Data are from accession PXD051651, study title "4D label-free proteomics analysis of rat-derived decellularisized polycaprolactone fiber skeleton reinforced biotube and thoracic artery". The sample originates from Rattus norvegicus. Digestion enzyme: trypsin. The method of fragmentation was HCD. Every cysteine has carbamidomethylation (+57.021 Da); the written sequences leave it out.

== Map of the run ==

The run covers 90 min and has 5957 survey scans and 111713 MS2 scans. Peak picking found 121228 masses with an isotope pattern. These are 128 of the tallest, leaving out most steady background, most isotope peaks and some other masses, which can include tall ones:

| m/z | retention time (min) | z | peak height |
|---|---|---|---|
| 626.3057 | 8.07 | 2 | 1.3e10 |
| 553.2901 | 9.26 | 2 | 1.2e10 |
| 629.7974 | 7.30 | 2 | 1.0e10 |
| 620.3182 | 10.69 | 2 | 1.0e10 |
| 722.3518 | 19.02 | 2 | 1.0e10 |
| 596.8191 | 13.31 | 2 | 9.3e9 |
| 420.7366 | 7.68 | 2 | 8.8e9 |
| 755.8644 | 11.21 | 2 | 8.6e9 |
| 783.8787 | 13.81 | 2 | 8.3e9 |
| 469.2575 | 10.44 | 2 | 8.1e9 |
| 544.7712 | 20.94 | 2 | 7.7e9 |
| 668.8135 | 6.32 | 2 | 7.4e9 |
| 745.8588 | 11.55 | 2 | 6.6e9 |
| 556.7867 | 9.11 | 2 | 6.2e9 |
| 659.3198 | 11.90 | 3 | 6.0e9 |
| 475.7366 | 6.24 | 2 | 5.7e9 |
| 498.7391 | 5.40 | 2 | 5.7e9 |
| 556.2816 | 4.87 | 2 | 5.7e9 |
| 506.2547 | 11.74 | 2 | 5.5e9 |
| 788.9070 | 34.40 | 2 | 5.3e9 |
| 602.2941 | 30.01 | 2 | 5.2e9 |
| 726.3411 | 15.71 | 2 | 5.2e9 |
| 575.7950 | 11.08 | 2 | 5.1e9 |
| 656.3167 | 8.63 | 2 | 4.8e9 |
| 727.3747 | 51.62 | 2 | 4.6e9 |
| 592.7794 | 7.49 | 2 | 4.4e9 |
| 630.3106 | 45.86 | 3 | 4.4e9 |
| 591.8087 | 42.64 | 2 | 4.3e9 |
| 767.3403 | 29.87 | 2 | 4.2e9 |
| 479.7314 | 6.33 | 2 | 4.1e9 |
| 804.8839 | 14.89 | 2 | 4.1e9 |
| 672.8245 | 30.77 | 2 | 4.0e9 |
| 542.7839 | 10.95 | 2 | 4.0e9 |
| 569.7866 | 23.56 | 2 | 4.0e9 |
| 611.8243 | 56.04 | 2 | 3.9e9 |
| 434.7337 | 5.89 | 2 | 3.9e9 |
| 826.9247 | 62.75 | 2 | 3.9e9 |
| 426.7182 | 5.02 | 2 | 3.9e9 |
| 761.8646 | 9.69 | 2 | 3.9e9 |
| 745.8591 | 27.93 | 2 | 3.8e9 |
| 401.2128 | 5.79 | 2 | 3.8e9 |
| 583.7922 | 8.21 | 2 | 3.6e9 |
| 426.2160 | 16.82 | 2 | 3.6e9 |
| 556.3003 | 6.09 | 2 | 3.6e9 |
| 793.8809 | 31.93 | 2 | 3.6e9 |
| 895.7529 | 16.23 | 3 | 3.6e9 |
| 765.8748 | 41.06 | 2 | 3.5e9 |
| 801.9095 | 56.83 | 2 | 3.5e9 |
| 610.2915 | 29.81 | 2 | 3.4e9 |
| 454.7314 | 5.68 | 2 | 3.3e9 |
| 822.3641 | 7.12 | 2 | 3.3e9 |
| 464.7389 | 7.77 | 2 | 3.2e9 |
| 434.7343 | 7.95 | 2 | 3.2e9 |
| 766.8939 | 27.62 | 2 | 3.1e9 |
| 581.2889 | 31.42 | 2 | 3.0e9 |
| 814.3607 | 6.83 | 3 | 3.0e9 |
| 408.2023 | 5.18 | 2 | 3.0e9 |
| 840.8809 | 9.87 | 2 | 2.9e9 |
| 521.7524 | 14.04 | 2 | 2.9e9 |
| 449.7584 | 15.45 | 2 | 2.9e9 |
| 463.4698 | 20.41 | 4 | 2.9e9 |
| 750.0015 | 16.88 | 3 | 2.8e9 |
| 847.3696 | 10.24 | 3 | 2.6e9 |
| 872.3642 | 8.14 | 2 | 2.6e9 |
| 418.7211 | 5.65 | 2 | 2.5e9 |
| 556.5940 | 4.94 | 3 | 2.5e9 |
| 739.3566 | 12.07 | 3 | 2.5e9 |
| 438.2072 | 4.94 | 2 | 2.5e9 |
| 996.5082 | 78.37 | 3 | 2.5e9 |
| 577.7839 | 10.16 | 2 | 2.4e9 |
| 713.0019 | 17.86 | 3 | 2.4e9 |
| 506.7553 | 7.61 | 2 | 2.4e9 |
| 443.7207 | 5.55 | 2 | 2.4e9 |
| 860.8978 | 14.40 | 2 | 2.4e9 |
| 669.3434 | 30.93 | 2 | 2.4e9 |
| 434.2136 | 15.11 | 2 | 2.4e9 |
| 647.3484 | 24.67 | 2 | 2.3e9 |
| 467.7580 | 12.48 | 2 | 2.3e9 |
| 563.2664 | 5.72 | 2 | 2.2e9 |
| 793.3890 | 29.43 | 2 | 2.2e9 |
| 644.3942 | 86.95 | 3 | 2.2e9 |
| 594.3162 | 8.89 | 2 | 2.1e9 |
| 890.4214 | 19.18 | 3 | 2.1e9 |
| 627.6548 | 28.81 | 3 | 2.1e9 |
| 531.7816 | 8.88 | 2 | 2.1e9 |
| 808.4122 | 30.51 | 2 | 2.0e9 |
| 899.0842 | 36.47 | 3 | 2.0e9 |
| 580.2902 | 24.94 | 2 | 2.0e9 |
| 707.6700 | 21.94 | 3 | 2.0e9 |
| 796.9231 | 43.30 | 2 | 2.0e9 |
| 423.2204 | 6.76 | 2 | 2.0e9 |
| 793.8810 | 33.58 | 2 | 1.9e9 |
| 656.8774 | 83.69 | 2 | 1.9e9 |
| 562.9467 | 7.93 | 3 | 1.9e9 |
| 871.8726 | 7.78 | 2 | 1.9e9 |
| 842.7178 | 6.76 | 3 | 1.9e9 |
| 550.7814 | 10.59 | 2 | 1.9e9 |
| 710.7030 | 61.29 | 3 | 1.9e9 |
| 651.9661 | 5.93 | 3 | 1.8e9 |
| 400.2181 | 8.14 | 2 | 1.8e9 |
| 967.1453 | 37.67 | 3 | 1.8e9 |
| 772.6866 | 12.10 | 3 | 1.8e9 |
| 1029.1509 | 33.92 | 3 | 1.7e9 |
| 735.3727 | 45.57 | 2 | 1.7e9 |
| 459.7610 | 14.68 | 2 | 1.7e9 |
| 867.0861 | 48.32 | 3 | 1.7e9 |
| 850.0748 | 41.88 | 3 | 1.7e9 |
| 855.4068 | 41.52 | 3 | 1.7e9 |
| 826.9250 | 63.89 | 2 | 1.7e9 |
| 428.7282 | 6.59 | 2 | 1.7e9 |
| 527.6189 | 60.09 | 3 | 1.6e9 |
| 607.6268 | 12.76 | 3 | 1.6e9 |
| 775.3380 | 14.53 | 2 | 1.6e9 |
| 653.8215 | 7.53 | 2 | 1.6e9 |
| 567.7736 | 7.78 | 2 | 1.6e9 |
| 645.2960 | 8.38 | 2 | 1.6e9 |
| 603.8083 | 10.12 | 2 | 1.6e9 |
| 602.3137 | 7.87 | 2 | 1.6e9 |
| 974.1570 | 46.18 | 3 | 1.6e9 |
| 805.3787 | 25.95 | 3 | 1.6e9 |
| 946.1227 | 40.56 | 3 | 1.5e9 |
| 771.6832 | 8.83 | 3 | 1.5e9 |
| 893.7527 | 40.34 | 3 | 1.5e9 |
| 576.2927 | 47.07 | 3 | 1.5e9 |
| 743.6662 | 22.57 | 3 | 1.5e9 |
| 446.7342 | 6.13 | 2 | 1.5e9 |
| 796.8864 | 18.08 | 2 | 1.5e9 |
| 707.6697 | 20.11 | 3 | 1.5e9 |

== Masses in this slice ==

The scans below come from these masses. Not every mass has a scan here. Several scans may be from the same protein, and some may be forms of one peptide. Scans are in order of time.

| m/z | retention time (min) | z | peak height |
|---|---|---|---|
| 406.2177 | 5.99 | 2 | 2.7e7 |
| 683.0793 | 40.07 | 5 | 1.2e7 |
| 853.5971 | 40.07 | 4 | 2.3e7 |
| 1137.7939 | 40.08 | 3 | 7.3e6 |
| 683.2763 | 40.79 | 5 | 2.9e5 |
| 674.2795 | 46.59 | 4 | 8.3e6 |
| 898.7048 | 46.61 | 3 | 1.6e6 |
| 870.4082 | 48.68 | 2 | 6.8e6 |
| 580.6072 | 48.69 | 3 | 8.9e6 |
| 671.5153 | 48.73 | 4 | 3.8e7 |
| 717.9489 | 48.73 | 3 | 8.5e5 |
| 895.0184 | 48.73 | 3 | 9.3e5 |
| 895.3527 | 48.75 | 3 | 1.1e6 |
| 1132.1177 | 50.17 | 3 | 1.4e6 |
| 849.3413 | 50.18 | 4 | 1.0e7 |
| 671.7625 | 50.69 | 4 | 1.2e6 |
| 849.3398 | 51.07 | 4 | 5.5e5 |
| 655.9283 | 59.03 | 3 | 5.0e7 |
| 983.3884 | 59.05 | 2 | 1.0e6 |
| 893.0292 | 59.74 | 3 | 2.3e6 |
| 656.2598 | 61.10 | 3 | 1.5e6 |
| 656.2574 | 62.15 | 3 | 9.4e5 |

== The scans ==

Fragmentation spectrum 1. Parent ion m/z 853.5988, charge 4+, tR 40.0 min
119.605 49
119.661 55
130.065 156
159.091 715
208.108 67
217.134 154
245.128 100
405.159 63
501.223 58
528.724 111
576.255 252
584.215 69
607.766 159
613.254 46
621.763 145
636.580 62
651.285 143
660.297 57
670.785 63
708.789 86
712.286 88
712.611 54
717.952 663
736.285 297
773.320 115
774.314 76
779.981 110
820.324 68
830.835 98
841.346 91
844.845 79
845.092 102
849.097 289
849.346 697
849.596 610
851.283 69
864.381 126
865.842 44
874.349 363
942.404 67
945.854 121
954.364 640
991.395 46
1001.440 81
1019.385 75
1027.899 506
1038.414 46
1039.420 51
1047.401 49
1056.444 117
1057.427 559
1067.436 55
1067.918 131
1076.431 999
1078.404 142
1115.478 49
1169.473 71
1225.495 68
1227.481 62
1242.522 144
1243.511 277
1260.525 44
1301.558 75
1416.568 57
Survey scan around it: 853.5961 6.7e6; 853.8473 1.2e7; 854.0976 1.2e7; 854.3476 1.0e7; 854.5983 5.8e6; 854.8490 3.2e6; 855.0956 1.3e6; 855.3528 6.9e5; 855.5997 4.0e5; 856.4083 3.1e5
Sequence: QPSQCKETDWPFCSDEDWNHKCPSGCR, very strong
Ions assigned:
119.605 49 ?
119.661 55 ?
130.065 156 ?
159.091 715 immonium W
208.108 67 b2-H2O
217.134 154 int. PF-CO
245.128 100 int. PF
405.159 63 int. PFC
501.223 58 y8++
528.724 111 b9-H2O++
576.255 252 y5
584.215 69 b5-NH3
607.766 159 ?
613.254 46 ?
621.763 145 b10-H2O++
636.580 62 y15+++
651.285 143 y10++
660.297 57 ?
670.785 63 b11-NH3++
708.789 86 ?
712.286 88 ?
712.611 54 ?
717.952 663 y17+++
736.285 297 y6
773.320 115 y12++
774.314 76 ?
779.981 110 y18+++
820.324 68 ?
830.835 98 y13++
841.346 91 b7-NH3
844.845 79 ?
845.092 102 ?
849.097 289 p-H2O++++
849.346 697 p-NH3++++
849.596 610 p-NH3++++ isotope
851.283 69 ?
864.381 126 y7
865.842 44 y14-NH3++
874.349 363 y14++
942.404 67 b8-NH3
945.854 121 y15-NH3++
954.364 640 y15++
991.395 46 ?
1001.440 81 y8
1019.385 75 y16-NH3++
1027.899 506 y16++
1038.414 46 ?
1039.420 51 ?
1047.401 49 b17-NH3++
1056.444 117 b9-H2O
1057.427 559 b9-NH3
1067.436 55 ?
1067.918 131 y17-NH3++
1076.431 999 y17++
1078.404 142 ?
1115.478 49 y9
1169.473 71 y18++
1225.495 68 ?
1227.481 62 ?
1242.522 144 b10-H2O
1243.511 277 b10-NH3
1260.525 44 b10
1301.558 75 y10
1416.568 57 ?

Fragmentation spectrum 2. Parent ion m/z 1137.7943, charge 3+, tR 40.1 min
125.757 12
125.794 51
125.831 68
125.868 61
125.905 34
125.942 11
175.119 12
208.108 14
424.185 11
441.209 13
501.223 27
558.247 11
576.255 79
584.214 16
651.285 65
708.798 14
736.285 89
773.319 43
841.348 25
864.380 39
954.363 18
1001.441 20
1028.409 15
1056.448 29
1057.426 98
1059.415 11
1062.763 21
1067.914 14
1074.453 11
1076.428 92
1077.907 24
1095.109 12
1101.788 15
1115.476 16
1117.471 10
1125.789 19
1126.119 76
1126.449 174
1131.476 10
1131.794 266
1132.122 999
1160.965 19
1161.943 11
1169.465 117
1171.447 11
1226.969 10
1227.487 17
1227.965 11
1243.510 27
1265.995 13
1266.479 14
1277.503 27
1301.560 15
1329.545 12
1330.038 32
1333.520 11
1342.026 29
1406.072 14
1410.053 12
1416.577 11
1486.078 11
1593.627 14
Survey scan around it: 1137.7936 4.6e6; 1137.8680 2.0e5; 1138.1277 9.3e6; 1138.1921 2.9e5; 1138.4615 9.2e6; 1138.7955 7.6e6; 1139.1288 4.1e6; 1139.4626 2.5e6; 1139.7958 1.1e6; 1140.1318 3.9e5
The same neutral mass as scan 1, in a different charge state and at about the same time. Recurring here: that scan's y8++, y9, y10, y10++, y12++, y15++, y17++ and y18++.
Sequence: QPSQCKETDWPFCSDEDWNHKCPSGCR, very strong
Ions assigned:
125.757 12 ?
125.794 51 ?
125.831 68 ?
125.868 61 ?
125.905 34 ?
125.942 11 ?
175.119 12 y1
208.108 14 b2-H2O
424.185 11 b4-NH3
441.209 13 b4
501.223 27 y8++
558.247 11 y9++
576.255 79 y5
584.214 16 b5-NH3
651.285 65 y10++
708.798 14 y11++
736.285 89 y6
773.319 43 y12++
841.348 25 b7-NH3
864.380 39 y7
954.363 18 y15++
1001.441 20 y8
1028.409 15 ?
1056.448 29 b9-H2O
1057.426 98 b9-NH3
1059.415 11 ?
1062.763 21 ?
1067.914 14 y17-NH3++
1074.453 11 b9
1076.428 92 y17++
1077.907 24 ?
1095.109 12 y26+++
1101.788 15 ?
1115.476 16 y9
1117.471 10 ?
1125.789 19 ?
1126.119 76 ?
1126.449 174 ?
1131.476 10 ?
1131.794 266 p-H2O+++
1132.122 999 p-NH3+++
1160.965 19 ?
1161.943 11 ?
1169.465 117 y18++
1171.447 11 ?
1226.969 10 y19++
1227.487 17 ?
1227.965 11 ?
1243.510 27 b10-NH3
1265.995 13 b20-NH3++
1266.479 14 ?
1277.503 27 y20++
1301.560 15 y10
1329.545 12 b21-H2O++
1330.038 32 b21-NH3++
1333.520 11 y21-NH3++
1342.026 29 y21++
1406.072 14 y22++
1410.053 12 b22-NH3++
1416.577 11 y11
1486.078 11 y23++
1593.627 14 y25++

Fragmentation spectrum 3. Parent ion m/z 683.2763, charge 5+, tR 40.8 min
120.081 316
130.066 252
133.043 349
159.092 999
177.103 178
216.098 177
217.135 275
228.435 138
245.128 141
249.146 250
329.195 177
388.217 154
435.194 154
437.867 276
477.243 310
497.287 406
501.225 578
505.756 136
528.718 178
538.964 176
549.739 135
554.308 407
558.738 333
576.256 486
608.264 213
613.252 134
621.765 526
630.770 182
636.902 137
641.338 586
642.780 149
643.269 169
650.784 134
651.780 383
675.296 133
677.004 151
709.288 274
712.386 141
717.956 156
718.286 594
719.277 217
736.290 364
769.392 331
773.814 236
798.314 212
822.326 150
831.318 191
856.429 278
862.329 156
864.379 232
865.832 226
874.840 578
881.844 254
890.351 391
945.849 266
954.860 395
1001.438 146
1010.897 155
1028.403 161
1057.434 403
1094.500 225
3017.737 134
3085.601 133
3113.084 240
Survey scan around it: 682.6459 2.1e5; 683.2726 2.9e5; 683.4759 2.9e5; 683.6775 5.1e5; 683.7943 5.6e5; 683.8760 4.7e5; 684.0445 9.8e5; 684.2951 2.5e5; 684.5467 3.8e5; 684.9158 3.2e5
Compared with scan 1, the neutral mass is about 0.98 Da heavier. The peaks in common include that scan's y5, y6, y7, y8 and y8++. Moved by the same mass, divided by the ion's charge: that scan's y10++ to 651.780, y12++ to 773.814, y13++ to 831.318, y14++ to 874.840, y15++ to 954.860.
Sequence: QPSQCKETDWPFCSDEDWN(+0.98)HKCPSGCR, very strong
Ions assigned:
120.081 316 immonium F
130.066 252 ?
133.043 349 immonium C(cam)
159.092 999 immonium W
177.103 178 ?
216.098 177 int. SQ
217.135 275 int. PF-CO
228.435 138 ?
245.128 141 int. PF
249.146 250 ?
329.195 177 ?
388.217 154 ?
435.194 154 ?
437.867 276 ?
477.243 310 ?
497.287 406 ?
501.225 578 y8++
505.756 136 ?
528.718 178 b9-H2O++
538.964 176 ?
549.739 135 y9-H2O++
554.308 407 ?
558.738 333 y9++
576.256 486 y5
608.264 213 ?
613.252 134 ?
621.765 526 b10-H2O++
630.770 182 b10++
636.902 137 y15+++
641.338 586 ?
642.780 149 y10-H2O++
643.269 169 y10-NH3++
650.784 134 ?
651.780 383 y10++
675.296 133 ?
677.004 151 ?
709.288 274 y11++
712.386 141 ?
717.956 156 ?
718.286 594 y17+++
719.277 217 ?
736.290 364 y6
769.392 331 ?
773.814 236 y12++
798.314 212 ?
822.326 150 y13-H2O++
831.318 191 y13++
856.429 278 ?
862.329 156 ?
864.379 232 y7
865.832 226 y14-H2O++
874.840 578 y14++
881.844 254 ?
890.351 391 ?
945.849 266 y15-H2O++
954.860 395 y15++
1001.438 146 y8
1010.897 155 ?
1028.403 161 y16++
1057.434 403 b9-NH3
1094.500 225 ?
3017.737 134 ?
3085.601 133 ?
3113.084 240 ?

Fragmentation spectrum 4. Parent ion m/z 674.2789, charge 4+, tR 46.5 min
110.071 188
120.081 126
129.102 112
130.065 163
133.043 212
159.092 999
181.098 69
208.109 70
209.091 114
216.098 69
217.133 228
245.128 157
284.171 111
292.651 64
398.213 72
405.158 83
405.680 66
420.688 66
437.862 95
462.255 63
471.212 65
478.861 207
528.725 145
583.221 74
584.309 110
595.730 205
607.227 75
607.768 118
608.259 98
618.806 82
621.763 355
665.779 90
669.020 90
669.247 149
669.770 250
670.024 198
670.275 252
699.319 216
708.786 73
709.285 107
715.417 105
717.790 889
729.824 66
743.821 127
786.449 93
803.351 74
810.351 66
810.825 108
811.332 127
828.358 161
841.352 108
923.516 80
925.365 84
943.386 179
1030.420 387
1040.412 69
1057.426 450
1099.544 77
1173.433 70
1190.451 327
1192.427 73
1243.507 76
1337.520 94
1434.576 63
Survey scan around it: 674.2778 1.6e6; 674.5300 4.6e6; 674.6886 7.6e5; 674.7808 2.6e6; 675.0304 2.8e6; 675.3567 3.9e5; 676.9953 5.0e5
Against scan 2, the neutral mass is about 717.27 Da lighter. Shifted by that mass, divided by the ion's charge: scan 2's y8 to 284.171 (y2 here), y10++ to 292.651 (y4++ here), y11 to 699.319 (y5 here), y15++ to 595.730 (y9++ here), y17++ to 717.790 (y11++ here).
Sequence: QPSQCKETDWPFCSDEDWNHK, very strong
Ions assigned:
110.071 188 immonium H
120.081 126 immonium F
129.102 112 y1-H2O
130.065 163 ?
133.043 212 immonium C(cam)
159.092 999 immonium W
181.098 69 ?
208.109 70 b2-H2O
209.091 114 b2-NH3
216.098 69 int. SQ
217.133 228 int. PF-CO
245.128 157 int. PF
284.171 111 y2
292.651 64 y4++
398.213 72 y3
405.158 83 int. PFC
405.680 66 y6-H2O++
420.688 66 b7-H2O++
437.862 95 ?
462.255 63 ?
471.212 65 b8-H2O++
478.861 207 y11+++
528.725 145 b9-H2O++
583.221 74 ?
584.309 110 ?
595.730 205 y9++
607.227 75 ?
607.768 118 ?
608.259 98 ?
618.806 82 ?
621.763 355 b10-H2O++
665.779 90 ?
669.020 90 ?
669.247 149 ?
669.770 250 p-H2O++++
670.024 198 p-NH3++++
670.275 252 p-NH3++++ isotope
699.319 216 y5
708.786 73 y11-H2O++
709.285 107 y11-H2O++ isotope
715.417 105 ?
717.790 889 y11++
729.824 66 ?
743.821 127 b12-H2O++
786.449 93 ?
803.351 74 ?
810.351 66 y6-H2O
810.825 108 y12++
811.332 127 y6-NH3
828.358 161 y6
841.352 108 b7-NH3
923.516 80 ?
925.365 84 ?
943.386 179 y7
1030.420 387 y8
1040.412 69 ?
1057.426 450 b9-NH3
1099.544 77 ?
1173.433 70 y9-NH3
1190.451 327 y9
1192.427 73 ?
1243.507 76 b10-NH3
1337.520 94 y10
1434.576 63 y11

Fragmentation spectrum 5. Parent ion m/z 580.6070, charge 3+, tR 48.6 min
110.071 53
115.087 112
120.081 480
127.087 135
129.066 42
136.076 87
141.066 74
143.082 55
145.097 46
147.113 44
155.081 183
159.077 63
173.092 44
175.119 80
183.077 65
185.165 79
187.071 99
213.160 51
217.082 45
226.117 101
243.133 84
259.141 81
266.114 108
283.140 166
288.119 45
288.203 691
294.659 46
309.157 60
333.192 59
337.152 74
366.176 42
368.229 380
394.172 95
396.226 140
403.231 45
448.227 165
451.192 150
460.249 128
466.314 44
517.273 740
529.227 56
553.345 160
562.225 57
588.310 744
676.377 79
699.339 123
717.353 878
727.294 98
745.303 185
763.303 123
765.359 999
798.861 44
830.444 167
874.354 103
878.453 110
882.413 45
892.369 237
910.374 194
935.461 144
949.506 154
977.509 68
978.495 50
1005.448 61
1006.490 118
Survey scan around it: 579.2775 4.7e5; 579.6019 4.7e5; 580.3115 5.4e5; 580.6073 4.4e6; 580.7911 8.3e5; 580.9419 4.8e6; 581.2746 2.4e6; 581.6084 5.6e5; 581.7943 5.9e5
Sequence: ADTGTTSEFIEAGGDIR, very strong
Ions assigned:
110.071 53 ?
115.087 112 ?
120.081 480 immonium F
127.087 135 ?
129.066 42 int. AG
136.076 87 ?
141.066 74 ?
143.082 55 ?
145.097 46 ?
147.113 44 ?
155.081 183 ?
159.077 63 a2
173.092 44 ?
175.119 80 y1
183.077 65 ?
185.165 79 ?
187.071 99 b2
213.160 51 ?
217.082 45 int. DT
226.117 101 ?
243.133 84 int. IE
259.141 81 y5++
266.114 108 ?
283.140 166 ?
288.119 45 b3
288.203 691 y2
294.659 46 y6++
309.157 60 ?
333.192 59 ?
337.152 74 ?
366.176 42 ?
368.229 380 ?
394.172 95 ?
396.226 140 ?
403.231 45 y3
448.227 165 ?
451.192 150 ?
460.249 128 y4
466.314 44 ?
517.273 740 y5
529.227 56 b6-H2O
553.345 160 ?
562.225 57 ?
588.310 744 y6
676.377 79 ?
699.339 123 y7-H2O
717.353 878 y7
727.294 98 ?
745.303 185 b8-H2O
763.303 123 b8
765.359 999 ?
798.861 44 ?
830.444 167 y8
874.354 103 ?
878.453 110 ?
882.413 45 ?
892.369 237 b9-H2O
910.374 194 b9
935.461 144 ?
949.506 154 ?
977.509 68 y9
978.495 50 ?
1005.448 61 b10-H2O
1006.490 118 ?

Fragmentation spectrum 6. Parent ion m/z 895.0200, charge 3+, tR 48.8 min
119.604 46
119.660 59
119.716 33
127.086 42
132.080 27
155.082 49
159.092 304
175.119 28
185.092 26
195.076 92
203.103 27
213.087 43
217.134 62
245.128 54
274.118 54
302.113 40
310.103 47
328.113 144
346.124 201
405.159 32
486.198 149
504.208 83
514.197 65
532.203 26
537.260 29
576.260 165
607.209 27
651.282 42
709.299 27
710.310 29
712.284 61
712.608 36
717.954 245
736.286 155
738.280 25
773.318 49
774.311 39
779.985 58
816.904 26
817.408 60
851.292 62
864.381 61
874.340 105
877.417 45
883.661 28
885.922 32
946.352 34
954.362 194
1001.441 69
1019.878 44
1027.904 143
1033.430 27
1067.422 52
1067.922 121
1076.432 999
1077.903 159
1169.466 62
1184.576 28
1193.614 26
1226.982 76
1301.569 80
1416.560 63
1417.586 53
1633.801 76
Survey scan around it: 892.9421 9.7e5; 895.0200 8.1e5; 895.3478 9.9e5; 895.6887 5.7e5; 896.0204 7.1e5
Compared with scan 2, this peptide measures about 728.32 Da lighter. Recurring here: that scan's y8, y10, y10++, y12++, y15++, y17++, y18++ and y19++. Shifted by that mass: that scan's b9 to 346.124 (b3 here).
Sequence: ETDWPFCSDEDWNHKCPSGCR, very strong
Ions assigned:
119.604 46 ?
119.660 59 ?
119.716 33 ?
127.086 42 ?
132.080 27 ?
155.082 49 ?
159.092 304 immonium W
175.119 28 y1
185.092 26 int. PS
195.076 92 ?
203.103 27 a2
213.087 43 b2-H2O
217.134 62 int. PF-CO
245.128 54 int. PF
274.118 54 int. DW-CO
302.113 40 int. DW
310.103 47 ?
328.113 144 b3-H2O
346.124 201 b3
405.159 32 int. PFC
486.198 149 ?
504.208 83 a4
514.197 65 b4-H2O
532.203 26 b4
537.260 29 ?
576.260 165 y5
607.209 27 ?
651.282 42 y10++
709.299 27 ?
710.310 29 ?
712.284 61 ?
712.608 36 ?
717.954 245 ?
736.286 155 y6
738.280 25 ?
773.318 49 y12++
774.311 39 ?
779.985 58 y18+++
816.904 26 ?
817.408 60 ?
851.292 62 ?
864.381 61 y7
874.340 105 y14++
877.417 45 ?
883.661 28 ?
885.922 32 ?
946.352 34 ?
954.362 194 y15++
1001.441 69 y8
1019.878 44 ?
1027.904 143 y16++
1033.430 27 ?
1067.422 52 y17-H2O++
1067.922 121 y17-NH3++
1076.432 999 y17++
1077.903 159 ?
1169.466 62 y18++
1184.576 28 ?
1193.614 26 ?
1226.982 76 y19++
1301.569 80 y10
1416.560 63 ?
1417.586 53 ?
1633.801 76 ?

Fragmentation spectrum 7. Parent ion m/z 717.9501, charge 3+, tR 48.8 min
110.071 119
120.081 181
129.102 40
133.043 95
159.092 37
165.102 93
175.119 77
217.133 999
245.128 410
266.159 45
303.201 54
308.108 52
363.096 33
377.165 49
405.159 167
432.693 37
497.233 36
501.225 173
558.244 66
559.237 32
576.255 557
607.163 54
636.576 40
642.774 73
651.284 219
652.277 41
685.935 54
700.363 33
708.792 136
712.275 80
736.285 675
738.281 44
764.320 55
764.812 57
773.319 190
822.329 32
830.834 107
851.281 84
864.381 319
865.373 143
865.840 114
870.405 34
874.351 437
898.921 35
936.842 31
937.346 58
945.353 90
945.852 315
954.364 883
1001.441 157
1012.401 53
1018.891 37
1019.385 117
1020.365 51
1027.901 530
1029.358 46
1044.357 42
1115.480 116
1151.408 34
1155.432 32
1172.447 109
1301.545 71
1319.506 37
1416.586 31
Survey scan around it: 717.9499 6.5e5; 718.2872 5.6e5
Against scan 6, this peptide measures about 531.21 Da lighter. The two peak together, so the shorter may have broken off the longer in the ion source. Shared peaks include scan 6's y6, y7, y8, y10++, y12++, y14++, y15++ and y16++.
Sequence: PFCSDEDWNHKCPSGCR, very strong
Ions assigned:
110.071 119 immonium H
120.081 181 immonium F
129.102 40 ?
133.043 95 immonium C(cam)
159.092 37 immonium W
165.102 93 ?
175.119 77 y1
217.133 999 a2
245.128 410 b2
266.159 45 int. HK
303.201 54 ?
308.108 52 int. FC
363.096 33 int. CSD
377.165 49 a3
405.159 167 b3
432.693 37 y7++
497.233 36 ?
501.225 173 y8++
558.244 66 y9++
559.237 32 ?
576.255 557 y5
607.163 54 ?
636.576 40 y15+++
642.774 73 y10-NH3++
651.284 219 y10++
652.277 41 ?
685.935 54 ?
700.363 33 ?
708.792 136 b11++
712.275 80 p-NH3+++
736.285 675 y6
738.281 44 ?
764.320 55 y12-H2O++
764.812 57 y12-NH3++
773.319 190 y12++
822.329 32 ?
830.834 107 y13++
851.281 84 b7
864.381 319 y7
865.373 143 ?
865.840 114 y14-NH3++
870.405 34 ?
874.351 437 y14++
898.921 35 ?
936.842 31 ?
937.346 58 ?
945.353 90 y15-H2O++
945.852 315 y15-NH3++
954.364 883 y15++
1001.441 157 y8
1012.401 53 ?
1018.891 37 y16-H2O++
1019.385 117 y16-NH3++
1020.365 51 ?
1027.901 530 y16++
1029.358 46 ?
1044.357 42 ?
1115.480 116 y9
1151.408 34 b9
1155.432 32 ?
1172.447 109 ?
1301.545 71 ?
1319.506 37 ?
1416.586 31 ?

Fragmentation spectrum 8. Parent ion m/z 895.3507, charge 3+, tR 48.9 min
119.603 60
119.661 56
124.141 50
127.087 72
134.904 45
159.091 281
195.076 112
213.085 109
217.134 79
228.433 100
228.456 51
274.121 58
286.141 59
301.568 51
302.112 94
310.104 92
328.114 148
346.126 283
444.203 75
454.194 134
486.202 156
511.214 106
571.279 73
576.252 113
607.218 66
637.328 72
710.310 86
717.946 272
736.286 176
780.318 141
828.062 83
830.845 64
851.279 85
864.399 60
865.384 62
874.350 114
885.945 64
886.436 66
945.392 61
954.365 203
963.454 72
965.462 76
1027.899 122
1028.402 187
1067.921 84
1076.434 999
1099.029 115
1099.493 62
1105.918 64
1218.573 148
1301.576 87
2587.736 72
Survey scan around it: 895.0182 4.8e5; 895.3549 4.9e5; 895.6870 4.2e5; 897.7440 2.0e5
Sequence: ETDWPFCSDEDWNHKCPSGCR isolated at M+1, very strong
Ions assigned:
119.603 60 ?
119.661 56 ?
124.141 50 ?
127.087 72 ?
134.904 45 ?
159.091 281 immonium W
195.076 112 ?
213.085 109 b2-H2O
217.134 79 ?
228.433 100 ?
228.456 51 ?
274.121 58 int. DW-CO
286.141 59 ?
301.568 51 ?
302.112 94 int. DW
310.104 92 ?
328.114 148 b3-H2O
346.126 283 b3
444.203 75 ?
454.194 134 ?
486.202 156 ?
511.214 106 ?
571.279 73 ?
576.252 113 y5
607.218 66 int. PFCSD
637.328 72 ?
710.310 86 ?
717.946 272 ?
736.286 176 y6
780.318 141 ?
828.062 83 ?
830.845 64 y13++
851.279 85 ?
864.399 60 y7
865.384 62 ?
874.350 114 y14++
885.945 64 ?
886.436 66 ?
945.392 61 ?
954.365 203 y15++
963.454 72 ?
965.462 76 ?
1027.899 122 y16++
1028.402 187 y16++ isotope
1067.921 84 y17-NH3++
1076.434 999 y17++
1099.029 115 ?
1099.493 62 ?
1105.918 64 ?
1218.573 148 ?
1301.576 87 y10
2587.736 72 ?

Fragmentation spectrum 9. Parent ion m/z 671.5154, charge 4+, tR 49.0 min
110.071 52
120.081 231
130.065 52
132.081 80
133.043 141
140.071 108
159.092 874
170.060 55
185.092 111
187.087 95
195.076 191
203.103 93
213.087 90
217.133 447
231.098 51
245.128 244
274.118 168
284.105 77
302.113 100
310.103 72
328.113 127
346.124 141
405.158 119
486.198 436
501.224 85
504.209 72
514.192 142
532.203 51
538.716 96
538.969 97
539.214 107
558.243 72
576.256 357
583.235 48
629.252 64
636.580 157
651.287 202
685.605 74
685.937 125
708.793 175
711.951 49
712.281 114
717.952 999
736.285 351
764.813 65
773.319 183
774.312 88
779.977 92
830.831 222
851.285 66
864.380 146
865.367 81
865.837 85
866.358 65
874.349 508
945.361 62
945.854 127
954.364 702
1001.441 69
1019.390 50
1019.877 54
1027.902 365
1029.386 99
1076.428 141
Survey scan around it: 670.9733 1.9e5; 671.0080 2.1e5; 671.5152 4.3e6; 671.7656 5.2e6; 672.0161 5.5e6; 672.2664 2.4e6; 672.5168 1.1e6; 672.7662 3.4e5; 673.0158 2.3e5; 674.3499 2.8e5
Same neutral mass as scan 6, at another charge and at about the same time. Shared peaks include that scan's y8, y10++, y12++, y14++, y15++, y16++, y17++ and y18+++.
Sequence: ETDWPFCSDEDWNHKCPSGCR, very strong
Ions assigned:
110.071 52 immonium H
120.081 231 immonium F
130.065 52 ?
132.081 80 ?
133.043 141 immonium C(cam)
140.071 108 ?
159.092 874 immonium W
170.060 55 ?
185.092 111 int. PS
187.087 95 ?
195.076 191 ?
203.103 93 a2
213.087 90 b2-H2O
217.133 447 int. PF-CO
231.098 51 b2
245.128 244 int. PF
274.118 168 int. DW-CO
284.105 77 ?
302.113 100 int. DW
310.103 72 ?
328.113 127 b3-H2O
346.124 141 b3
405.158 119 int. PFC
486.198 436 ?
501.224 85 y8++
504.209 72 a4
514.192 142 b4-H2O
532.203 51 b4
538.716 96 ?
538.969 97 ?
539.214 107 ?
558.243 72 y9++
576.256 357 y5
583.235 48 y14+++
629.252 64 b5
636.580 157 y15+++
651.287 202 y10++
685.605 74 y16+++
685.937 125 y16+++ isotope
708.793 175 y11++
711.951 49 ?
712.281 114 ?
717.952 999 y17+++
736.285 351 y6
764.813 65 y12-NH3++
773.319 183 y12++
774.312 88 ?
779.977 92 y18+++
830.831 222 y13++
851.285 66 ?
864.380 146 y7
865.367 81 ?
865.837 85 y14-NH3++
866.358 65 ?
874.349 508 y14++
945.361 62 y15-H2O++
945.854 127 y15-NH3++
954.364 702 y15++
1001.441 69 y8
1019.390 50 y16-NH3++
1019.877 54 ?
1027.902 365 y16++
1029.386 99 ?
1076.428 141 y17++

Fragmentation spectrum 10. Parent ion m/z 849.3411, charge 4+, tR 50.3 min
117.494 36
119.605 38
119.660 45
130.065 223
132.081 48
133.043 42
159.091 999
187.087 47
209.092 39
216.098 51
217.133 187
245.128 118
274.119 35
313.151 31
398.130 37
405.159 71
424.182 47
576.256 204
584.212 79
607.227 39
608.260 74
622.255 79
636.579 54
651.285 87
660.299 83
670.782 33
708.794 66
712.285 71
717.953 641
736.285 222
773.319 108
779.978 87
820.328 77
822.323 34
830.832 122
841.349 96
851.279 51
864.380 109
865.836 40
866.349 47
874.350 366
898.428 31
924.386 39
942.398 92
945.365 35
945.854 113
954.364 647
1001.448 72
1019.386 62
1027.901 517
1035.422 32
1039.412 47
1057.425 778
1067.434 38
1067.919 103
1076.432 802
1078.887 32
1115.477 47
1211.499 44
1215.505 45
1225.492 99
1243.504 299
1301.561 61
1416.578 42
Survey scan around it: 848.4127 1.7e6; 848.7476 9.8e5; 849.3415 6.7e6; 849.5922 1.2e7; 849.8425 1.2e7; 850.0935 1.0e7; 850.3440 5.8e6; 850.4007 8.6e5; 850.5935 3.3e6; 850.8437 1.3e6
Relative to scan 2, this peptide measures about 17.03 Da lighter. Recurring here: scan 2's y9, y10, y10++, y11, y11++, y12++, y15++ and y17++. Moved by the same mass: that scan's b4 to 424.182, b9 to 1057.425.
Sequence: (-17.03)-QPSQCKETDWPFCSDEDWNHKCPSGCR, very strong
Ions assigned:
117.494 36 ?
119.605 38 ?
119.660 45 ?
130.065 223 ?
132.081 48 ?
133.043 42 immonium C(cam)
159.091 999 immonium W
187.087 47 ?
209.092 39 b2
216.098 51 int. SQ
217.133 187 int. PF-CO
245.128 118 int. PF
274.119 35 ?
313.151 31 int. PSQ
398.130 37 ?
405.159 71 int. PFC
424.182 47 b4
576.256 204 y5
584.212 79 b5
607.227 39 ?
608.260 74 ?
622.255 79 b10++
636.579 54 y15+++
651.285 87 y10++
660.299 83 ?
670.782 33 b11++
708.794 66 y11++
712.285 71 ?
717.953 641 y17+++
736.285 222 y6
773.319 108 y12++
779.978 87 y18+++
820.328 77 ?
822.323 34 y13-NH3++
830.832 122 y13++
841.349 96 b7
851.279 51 ?
864.380 109 y7
865.836 40 y14-NH3++
866.349 47 ?
874.350 366 y14++
898.428 31 ?
924.386 39 b8-H2O
942.398 92 b8
945.365 35 y15-H2O++
945.854 113 y15-NH3++
954.364 647 y15++
1001.448 72 y8
1019.386 62 y16-NH3++
1027.901 517 y16++
1035.422 32 ?
1039.412 47 b9-H2O
1057.425 778 b9
1067.434 38 ?
1067.919 103 y17-NH3++
1076.432 802 y17++
1078.887 32 ?
1115.477 47 y9
1211.499 44 ?
1215.505 45 a10
1225.492 99 b10-H2O
1243.504 299 b10
1301.561 61 y10
1416.578 42 y11

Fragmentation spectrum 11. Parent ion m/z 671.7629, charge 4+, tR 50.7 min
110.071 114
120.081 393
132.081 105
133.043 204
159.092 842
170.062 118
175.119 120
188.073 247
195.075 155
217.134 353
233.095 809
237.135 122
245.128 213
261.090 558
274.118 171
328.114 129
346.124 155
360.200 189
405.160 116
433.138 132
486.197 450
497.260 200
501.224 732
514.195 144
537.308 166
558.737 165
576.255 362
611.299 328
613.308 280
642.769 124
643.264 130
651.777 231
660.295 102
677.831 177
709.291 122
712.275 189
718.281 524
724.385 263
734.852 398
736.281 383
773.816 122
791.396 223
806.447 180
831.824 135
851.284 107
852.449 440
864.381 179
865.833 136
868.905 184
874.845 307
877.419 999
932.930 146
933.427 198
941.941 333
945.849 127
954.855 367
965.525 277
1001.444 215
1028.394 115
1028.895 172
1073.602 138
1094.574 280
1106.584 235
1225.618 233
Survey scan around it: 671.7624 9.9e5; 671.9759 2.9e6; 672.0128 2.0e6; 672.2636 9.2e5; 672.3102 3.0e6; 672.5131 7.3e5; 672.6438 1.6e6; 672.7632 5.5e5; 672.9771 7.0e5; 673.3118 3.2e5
Against scan 6, this peptide measures about 0.98 Da heavier. Recurring here: scan 6's b3, y1, y5, y6, y7 and y8. Shifted by that mass, divided by the ion's charge: that scan's y10++ to 651.777, y12++ to 773.816, y14++ to 874.845, y15++ to 954.855, y16++ to 1028.394.
Sequence: ETDWPFCSDEDWN(+0.98)HKCPSGCR, very strong
Ions assigned:
110.071 114 immonium H
120.081 393 immonium F
132.081 105 ?
133.043 204 immonium C(cam)
159.092 842 immonium W
170.062 118 ?
175.119 120 y1
188.073 247 y3-NH3++
195.075 155 ?
217.134 353 ?
233.095 809 ?
237.135 122 ?
245.128 213 ?
261.090 558 ?
274.118 171 ?
328.114 129 b3-H2O
346.124 155 b3
360.200 189 ?
405.160 116 int. PFC
433.138 132 ?
486.197 450 ?
497.260 200 ?
501.224 732 y8++
514.195 144 b4-H2O
537.308 166 ?
558.737 165 y9++
576.255 362 y5
611.299 328 ?
613.308 280 ?
642.769 124 y10-H2O++
643.264 130 y10-NH3++
651.777 231 y10++
660.295 102 ?
677.831 177 ?
709.291 122 y11++
712.275 189 ?
718.281 524 y17+++
724.385 263 ?
734.852 398 ?
736.281 383 y6
773.816 122 y12++
791.396 223 ?
806.447 180 ?
831.824 135 ?
851.284 107 ?
852.449 440 ?
864.381 179 y7
865.833 136 y14-H2O++
868.905 184 ?
874.845 307 y14++
877.419 999 ?
932.930 146 ?
933.427 198 ?
941.941 333 ?
945.849 127 y15-H2O++
954.855 367 y15++
965.525 277 ?
1001.444 215 y8
1028.394 115 y16++
1028.895 172 y16++ isotope
1073.602 138 ?
1094.574 280 ?
1106.584 235 ?
1225.618 233 ?

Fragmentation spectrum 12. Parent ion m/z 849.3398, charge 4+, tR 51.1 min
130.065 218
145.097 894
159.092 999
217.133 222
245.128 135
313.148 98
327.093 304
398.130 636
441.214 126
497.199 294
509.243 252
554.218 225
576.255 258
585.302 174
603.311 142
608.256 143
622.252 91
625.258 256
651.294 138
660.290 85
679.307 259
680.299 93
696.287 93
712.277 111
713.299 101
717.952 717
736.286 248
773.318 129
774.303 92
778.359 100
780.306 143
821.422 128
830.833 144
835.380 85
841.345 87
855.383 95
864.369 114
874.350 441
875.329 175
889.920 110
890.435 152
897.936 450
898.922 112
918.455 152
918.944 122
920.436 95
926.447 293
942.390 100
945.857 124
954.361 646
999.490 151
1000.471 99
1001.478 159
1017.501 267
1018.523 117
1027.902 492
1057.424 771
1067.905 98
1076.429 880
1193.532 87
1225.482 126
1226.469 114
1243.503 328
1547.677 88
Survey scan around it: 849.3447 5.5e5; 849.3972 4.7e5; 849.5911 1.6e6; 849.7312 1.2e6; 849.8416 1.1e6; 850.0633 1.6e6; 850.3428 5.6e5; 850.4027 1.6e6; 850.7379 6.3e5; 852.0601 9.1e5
Same precursor as scan 10. Shared peaks include scan 10's y10++, y12++, y13++, y14++, y15++, y16++, y17++ and y17+++.
Sequence: (-17.03)-QPSQCKETDWPFCSDEDWNHKCPSGCR, very strong
Ions assigned:
130.065 218 ?
145.097 894 ?
159.092 999 immonium W
217.133 222 int. PF-CO
245.128 135 int. PF
313.148 98 int. PSQ
327.093 304 ?
398.130 636 ?
441.214 126 ?
497.199 294 ?
509.243 252 ?
554.218 225 y13+++
576.255 258 y5
585.302 174 ?
603.311 142 ?
608.256 143 ?
622.252 91 b10++
625.258 256 ?
651.294 138 y10++
660.290 85 ?
679.307 259 ?
680.299 93 ?
696.287 93 ?
712.277 111 ?
713.299 101 ?
717.952 717 y17+++
736.286 248 y6
773.318 129 y12++
774.303 92 ?
778.359 100 ?
780.306 143 ?
821.422 128 ?
830.833 144 y13++
835.380 85 ?
841.345 87 b7
855.383 95 ?
864.369 114 y7
874.350 441 y14++
875.329 175 ?
889.920 110 ?
890.435 152 ?
897.936 450 ?
898.922 112 ?
918.455 152 ?
918.944 122 ?
920.436 95 ?
926.447 293 ?
942.390 100 b8
945.857 124 y15-NH3++
954.361 646 y15++
999.490 151 ?
1000.471 99 ?
1001.478 159 ?
1017.501 267 ?
1018.523 117 ?
1027.902 492 y16++
1057.424 771 b9
1067.905 98 y17-NH3++
1076.429 880 y17++
1193.532 87 ?
1225.482 126 b10-H2O
1226.469 114 b10-NH3
1243.503 328 b10
1547.677 88 ?

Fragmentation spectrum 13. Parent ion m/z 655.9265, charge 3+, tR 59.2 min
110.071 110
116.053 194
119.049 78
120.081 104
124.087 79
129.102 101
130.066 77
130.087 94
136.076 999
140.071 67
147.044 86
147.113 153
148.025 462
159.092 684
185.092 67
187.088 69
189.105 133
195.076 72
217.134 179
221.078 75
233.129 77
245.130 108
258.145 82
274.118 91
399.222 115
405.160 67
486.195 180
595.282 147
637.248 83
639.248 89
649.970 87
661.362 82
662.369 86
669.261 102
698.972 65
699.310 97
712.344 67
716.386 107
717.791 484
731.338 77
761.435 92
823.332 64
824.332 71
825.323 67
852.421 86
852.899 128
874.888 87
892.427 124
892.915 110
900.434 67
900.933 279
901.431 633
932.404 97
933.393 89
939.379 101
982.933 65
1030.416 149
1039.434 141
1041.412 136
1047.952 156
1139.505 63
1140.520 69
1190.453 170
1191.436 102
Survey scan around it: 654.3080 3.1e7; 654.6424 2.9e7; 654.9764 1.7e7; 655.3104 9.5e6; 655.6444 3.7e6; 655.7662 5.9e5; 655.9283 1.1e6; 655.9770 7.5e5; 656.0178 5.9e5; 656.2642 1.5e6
Against scan 4, this peptide measures about 728.33 Da lighter. Recurring here: that scan's y5, y8, y9 and y11++.
Sequence: ETDWPFCSDEDWNHK, strong
Ions assigned:
110.071 110 immonium H
116.053 194 ?
119.049 78 ?
120.081 104 immonium F
124.087 79 ?
129.102 101 y1-H2O
130.066 77 ?
130.087 94 y1-NH3
136.076 999 ?
140.071 67 ?
147.044 86 ?
147.113 153 y1
148.025 462 ?
159.092 684 immonium W
185.092 67 ?
187.088 69 ?
189.105 133 ?
195.076 72 ?
217.134 179 ?
221.078 75 ?
233.129 77 ?
245.130 108 ?
258.145 82 ?
274.118 91 ?
399.222 115 ?
405.160 67 int. PFC
486.195 180 ?
595.282 147 ?
637.248 83 ?
639.248 89 ?
649.970 87 ?
661.362 82 ?
662.369 86 ?
669.261 102 y10++
698.972 65 ?
699.310 97 y5
712.344 67 ?
716.386 107 ?
717.791 484 y11++
731.338 77 ?
761.435 92 ?
823.332 64 ?
824.332 71 ?
825.323 67 ?
852.421 86 ?
852.899 128 ?
874.888 87 ?
892.427 124 ?
892.915 110 ?
900.434 67 ?
900.933 279 ?
901.431 633 ?
932.404 97 ?
933.393 89 ?
939.379 101 ?
982.933 65 ?
1030.416 149 y8
1039.434 141 ?
1041.412 136 ?
1047.952 156 ?
1139.505 63 ?
1140.520 69 ?
1190.453 170 y9
1191.436 102 ?

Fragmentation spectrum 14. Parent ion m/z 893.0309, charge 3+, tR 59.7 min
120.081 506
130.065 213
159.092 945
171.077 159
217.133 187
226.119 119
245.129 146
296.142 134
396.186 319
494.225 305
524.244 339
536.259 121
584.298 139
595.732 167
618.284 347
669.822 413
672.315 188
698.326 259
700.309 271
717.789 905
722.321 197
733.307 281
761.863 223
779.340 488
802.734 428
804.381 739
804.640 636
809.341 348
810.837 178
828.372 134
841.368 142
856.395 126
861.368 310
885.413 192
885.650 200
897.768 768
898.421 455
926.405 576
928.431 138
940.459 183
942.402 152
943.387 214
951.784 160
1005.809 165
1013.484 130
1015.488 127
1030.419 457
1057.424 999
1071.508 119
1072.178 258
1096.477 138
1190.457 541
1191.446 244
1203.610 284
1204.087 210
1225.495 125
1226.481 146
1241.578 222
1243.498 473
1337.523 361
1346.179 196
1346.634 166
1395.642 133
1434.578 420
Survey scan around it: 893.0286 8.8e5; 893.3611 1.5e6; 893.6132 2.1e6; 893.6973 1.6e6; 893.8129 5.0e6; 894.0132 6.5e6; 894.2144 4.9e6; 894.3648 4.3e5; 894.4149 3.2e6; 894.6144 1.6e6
Compared with scan 4, the neutral mass is about 17.02 Da lighter. Recurring here: scan 4's y7, y8, y9, y9++, y10, y11, y11++ and y12++.
Sequence: (-17.03)-QPSQCKETDWPFCSDEDWNHK, strong
Ions assigned:
120.081 506 immonium F
130.065 213 ?
159.092 945 immonium W
171.077 159 ?
217.133 187 ?
226.119 119 ?
245.129 146 ?
296.142 134 ?
396.186 319 ?
494.225 305 ?
524.244 339 ?
536.259 121 ?
584.298 139 y4
595.732 167 y9++
618.284 347 ?
669.822 413 ?
672.315 188 ?
698.326 259 ?
700.309 271 ?
717.789 905 y11++
722.321 197 ?
733.307 281 ?
761.863 223 ?
779.340 488 ?
802.734 428 ?
804.381 739 ?
804.640 636 ?
809.341 348 ?
810.837 178 y12++
828.372 134 y6
841.368 142 ?
856.395 126 ?
861.368 310 ?
885.413 192 ?
885.650 200 ?
897.768 768 ?
898.421 455 ?
926.405 576 ?
928.431 138 ?
940.459 183 ?
942.402 152 b8
943.387 214 y7
951.784 160 ?
1005.809 165 ?
1013.484 130 ?
1015.488 127 ?
1030.419 457 y8
1057.424 999 b9
1071.508 119 ?
1072.178 258 ?
1096.477 138 ?
1190.457 541 y9
1191.446 244 ?
1203.610 284 ?
1204.087 210 ?
1225.495 125 b10-H2O
1226.481 146 b10-NH3
1241.578 222 ?
1243.498 473 b10
1337.523 361 y10
1346.179 196 ?
1346.634 166 ?
1395.642 133 ?
1434.578 420 y11

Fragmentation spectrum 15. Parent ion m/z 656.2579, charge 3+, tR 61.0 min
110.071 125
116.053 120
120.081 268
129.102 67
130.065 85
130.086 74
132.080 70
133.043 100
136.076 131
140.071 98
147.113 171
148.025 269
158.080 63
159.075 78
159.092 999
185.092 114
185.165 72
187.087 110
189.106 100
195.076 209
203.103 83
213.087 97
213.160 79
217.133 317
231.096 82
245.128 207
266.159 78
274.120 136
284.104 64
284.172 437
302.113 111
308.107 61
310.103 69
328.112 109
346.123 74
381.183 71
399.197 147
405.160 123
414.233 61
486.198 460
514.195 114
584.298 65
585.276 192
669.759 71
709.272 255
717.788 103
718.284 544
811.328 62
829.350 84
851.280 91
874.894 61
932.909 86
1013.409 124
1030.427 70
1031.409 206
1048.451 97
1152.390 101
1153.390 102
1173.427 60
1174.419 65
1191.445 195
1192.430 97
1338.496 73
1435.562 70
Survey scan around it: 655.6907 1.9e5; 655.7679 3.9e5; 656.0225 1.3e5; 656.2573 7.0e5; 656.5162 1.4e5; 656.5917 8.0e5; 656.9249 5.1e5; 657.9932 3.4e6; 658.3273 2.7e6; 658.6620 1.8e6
Against scan 13, the neutral mass is about 0.99 Da heavier. Recurring here: that scan's y1. Moved by the same mass, divided by the ion's charge: that scan's y8 to 1031.409, y9 to 1191.445, y10++ to 669.759, y11++ to 718.284.
Sequence: ETDWPFCSDEDWN(+0.98)HK, very strong
Ions assigned:
110.071 125 immonium H
116.053 120 ?
120.081 268 immonium F
129.102 67 y1-H2O
130.065 85 ?
130.086 74 y1-NH3
132.080 70 ?
133.043 100 immonium C(cam)
136.076 131 ?
140.071 98 ?
147.113 171 y1
148.025 269 ?
158.080 63 ?
159.075 78 ?
159.092 999 immonium W
185.092 114 ?
185.165 72 ?
187.087 110 ?
189.106 100 ?
195.076 209 ?
203.103 83 a2
213.087 97 b2-H2O
213.160 79 ?
217.133 317 int. PF-CO
231.096 82 b2
245.128 207 int. PF
266.159 78 y2-H2O
274.120 136 int. DW-CO
284.104 64 ?
284.172 437 y2
302.113 111 int. DW
308.107 61 int. FC
310.103 69 ?
328.112 109 b3-H2O
346.123 74 b3
381.183 71 ?
399.197 147 y3
405.160 123 int. PFC
414.233 61 ?
486.198 460 ?
514.195 114 b4-H2O
584.298 65 ?
585.276 192 y4
669.759 71 y10++
709.272 255 y11-H2O++
717.788 103 ?
718.284 544 y11++
811.328 62 y12++
829.350 84 y6
851.280 91 ?
874.894 61 ?
932.909 86 ?
1013.409 124 y8-H2O
1030.427 70 ?
1031.409 206 y8
1048.451 97 ?
1152.390 101 ?
1153.390 102 ?
1173.427 60 y9-H2O
1174.419 65 y9-NH3
1191.445 195 y9
1192.430 97 ?
1338.496 73 y10
1435.562 70 y11

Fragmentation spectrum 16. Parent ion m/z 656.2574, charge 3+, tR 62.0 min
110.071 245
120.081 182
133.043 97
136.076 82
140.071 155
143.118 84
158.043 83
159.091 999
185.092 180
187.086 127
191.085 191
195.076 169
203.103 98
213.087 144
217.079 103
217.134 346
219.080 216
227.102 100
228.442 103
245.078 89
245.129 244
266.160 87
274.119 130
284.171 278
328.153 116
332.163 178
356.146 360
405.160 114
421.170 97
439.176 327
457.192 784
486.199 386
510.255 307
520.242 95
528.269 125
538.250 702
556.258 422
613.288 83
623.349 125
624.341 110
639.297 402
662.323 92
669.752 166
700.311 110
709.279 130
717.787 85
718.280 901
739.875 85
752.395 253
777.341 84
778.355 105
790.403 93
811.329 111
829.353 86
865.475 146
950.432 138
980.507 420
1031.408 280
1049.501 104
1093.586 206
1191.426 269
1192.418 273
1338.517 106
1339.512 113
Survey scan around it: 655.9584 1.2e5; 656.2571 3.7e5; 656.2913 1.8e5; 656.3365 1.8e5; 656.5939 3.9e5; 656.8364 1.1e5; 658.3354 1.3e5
Same precursor as scan 15. Shared peaks include scan 15's y2, y6, y8, y9, y10, y10++, y11++ and y12++.
Sequence: ETDWPFCSDEDWN(+0.98)HK, strong
Ions assigned:
110.071 245 immonium H
120.081 182 immonium F
133.043 97 immonium C(cam)
136.076 82 ?
140.071 155 ?
143.118 84 ?
158.043 83 ?
159.091 999 immonium W
185.092 180 ?
187.086 127 ?
191.085 191 ?
195.076 169 ?
203.103 98 a2
213.087 144 b2-H2O
217.079 103 ?
217.134 346 ?
219.080 216 ?
227.102 100 ?
228.442 103 ?
245.078 89 ?
245.129 244 ?
266.160 87 y2-H2O
274.119 130 ?
284.171 278 y2
328.153 116 ?
332.163 178 ?
356.146 360 ?
405.160 114 int. PFC
421.170 97 ?
439.176 327 int. WN(+0.98)H
457.192 784 ?
486.199 386 ?
510.255 307 ?
520.242 95 ?
528.269 125 ?
538.250 702 ?
556.258 422 ?
613.288 83 ?
623.349 125 ?
624.341 110 ?
639.297 402 ?
662.323 92 ?
669.752 166 y10++
700.311 110 y5
709.279 130 y11-H2O++
717.787 85 ?
718.280 901 y11++
739.875 85 ?
752.395 253 ?
777.341 84 ?
778.355 105 ?
790.403 93 ?
811.329 111 y12++
829.353 86 y6
865.475 146 ?
950.432 138 ?
980.507 420 ?
1031.408 280 y8
1049.501 104 ?
1093.586 206 ?
1191.426 269 y9
1192.418 273 ?
1338.517 106 y10
1339.512 113 y10 isotope

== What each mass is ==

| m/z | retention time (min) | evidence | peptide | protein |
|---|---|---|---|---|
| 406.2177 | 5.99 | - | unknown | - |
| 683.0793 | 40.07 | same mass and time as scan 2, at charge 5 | QPSQCKETDWPFCSDEDWNHKCPSGCR | Fga |
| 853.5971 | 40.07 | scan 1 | QPSQCKETDWPFCSDEDWNHKCPSGCR | Fga |
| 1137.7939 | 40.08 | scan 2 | QPSQCKETDWPFCSDEDWNHKCPSGCR | Fga |
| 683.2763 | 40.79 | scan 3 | QPSQCKETDWPFCSDEDWN(+0.98)HKCPSGCR | Fga |
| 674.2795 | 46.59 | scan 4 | QPSQCKETDWPFCSDEDWNHK | Fga |
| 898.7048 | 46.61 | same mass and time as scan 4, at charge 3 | QPSQCKETDWPFCSDEDWNHK | Fga |
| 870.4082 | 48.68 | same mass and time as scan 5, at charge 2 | ADTGTTSEFIEAGGDIR | Fga |
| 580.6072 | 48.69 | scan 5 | ADTGTTSEFIEAGGDIR | Fga |
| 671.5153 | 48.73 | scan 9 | ETDWPFCSDEDWNHKCPSGCR | Fga |
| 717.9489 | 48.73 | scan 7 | PFCSDEDWNHKCPSGCR | Fga |
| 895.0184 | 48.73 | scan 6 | ETDWPFCSDEDWNHKCPSGCR | Fga |
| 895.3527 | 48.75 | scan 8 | ETDWPFCSDEDWNHKCPSGCR isolated at M+1 | Fga |
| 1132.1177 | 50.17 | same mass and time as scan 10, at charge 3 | (-17.03)-QPSQCKETDWPFCSDEDWNHKCPSGCR | Fga |
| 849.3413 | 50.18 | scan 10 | (-17.03)-QPSQCKETDWPFCSDEDWNHKCPSGCR | Fga |
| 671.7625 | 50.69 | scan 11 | ETDWPFCSDEDWN(+0.98)HKCPSGCR | Fga |
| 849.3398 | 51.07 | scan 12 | (-17.03)-QPSQCKETDWPFCSDEDWNHKCPSGCR | Fga |
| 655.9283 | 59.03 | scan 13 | ETDWPFCSDEDWNHK | Fga |
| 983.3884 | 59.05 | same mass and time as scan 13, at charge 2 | ETDWPFCSDEDWNHK | Fga |
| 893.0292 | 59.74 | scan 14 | (-17.03)-QPSQCKETDWPFCSDEDWNHK | Fga |
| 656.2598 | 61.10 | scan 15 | ETDWPFCSDEDWN(+0.98)HK | Fga |
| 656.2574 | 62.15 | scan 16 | ETDWPFCSDEDWN(+0.98)HK | Fga |

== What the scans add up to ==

- Scans 1, 2, 3, 4, 5, 6, 7, 8, 9, 10, 11, 12, 13, 14, 15 and 16: 6 peptides of Fibrinogen alpha chain (Fga, P06399). These scans cover residues 20-36 and 44-70 of its 782 residues.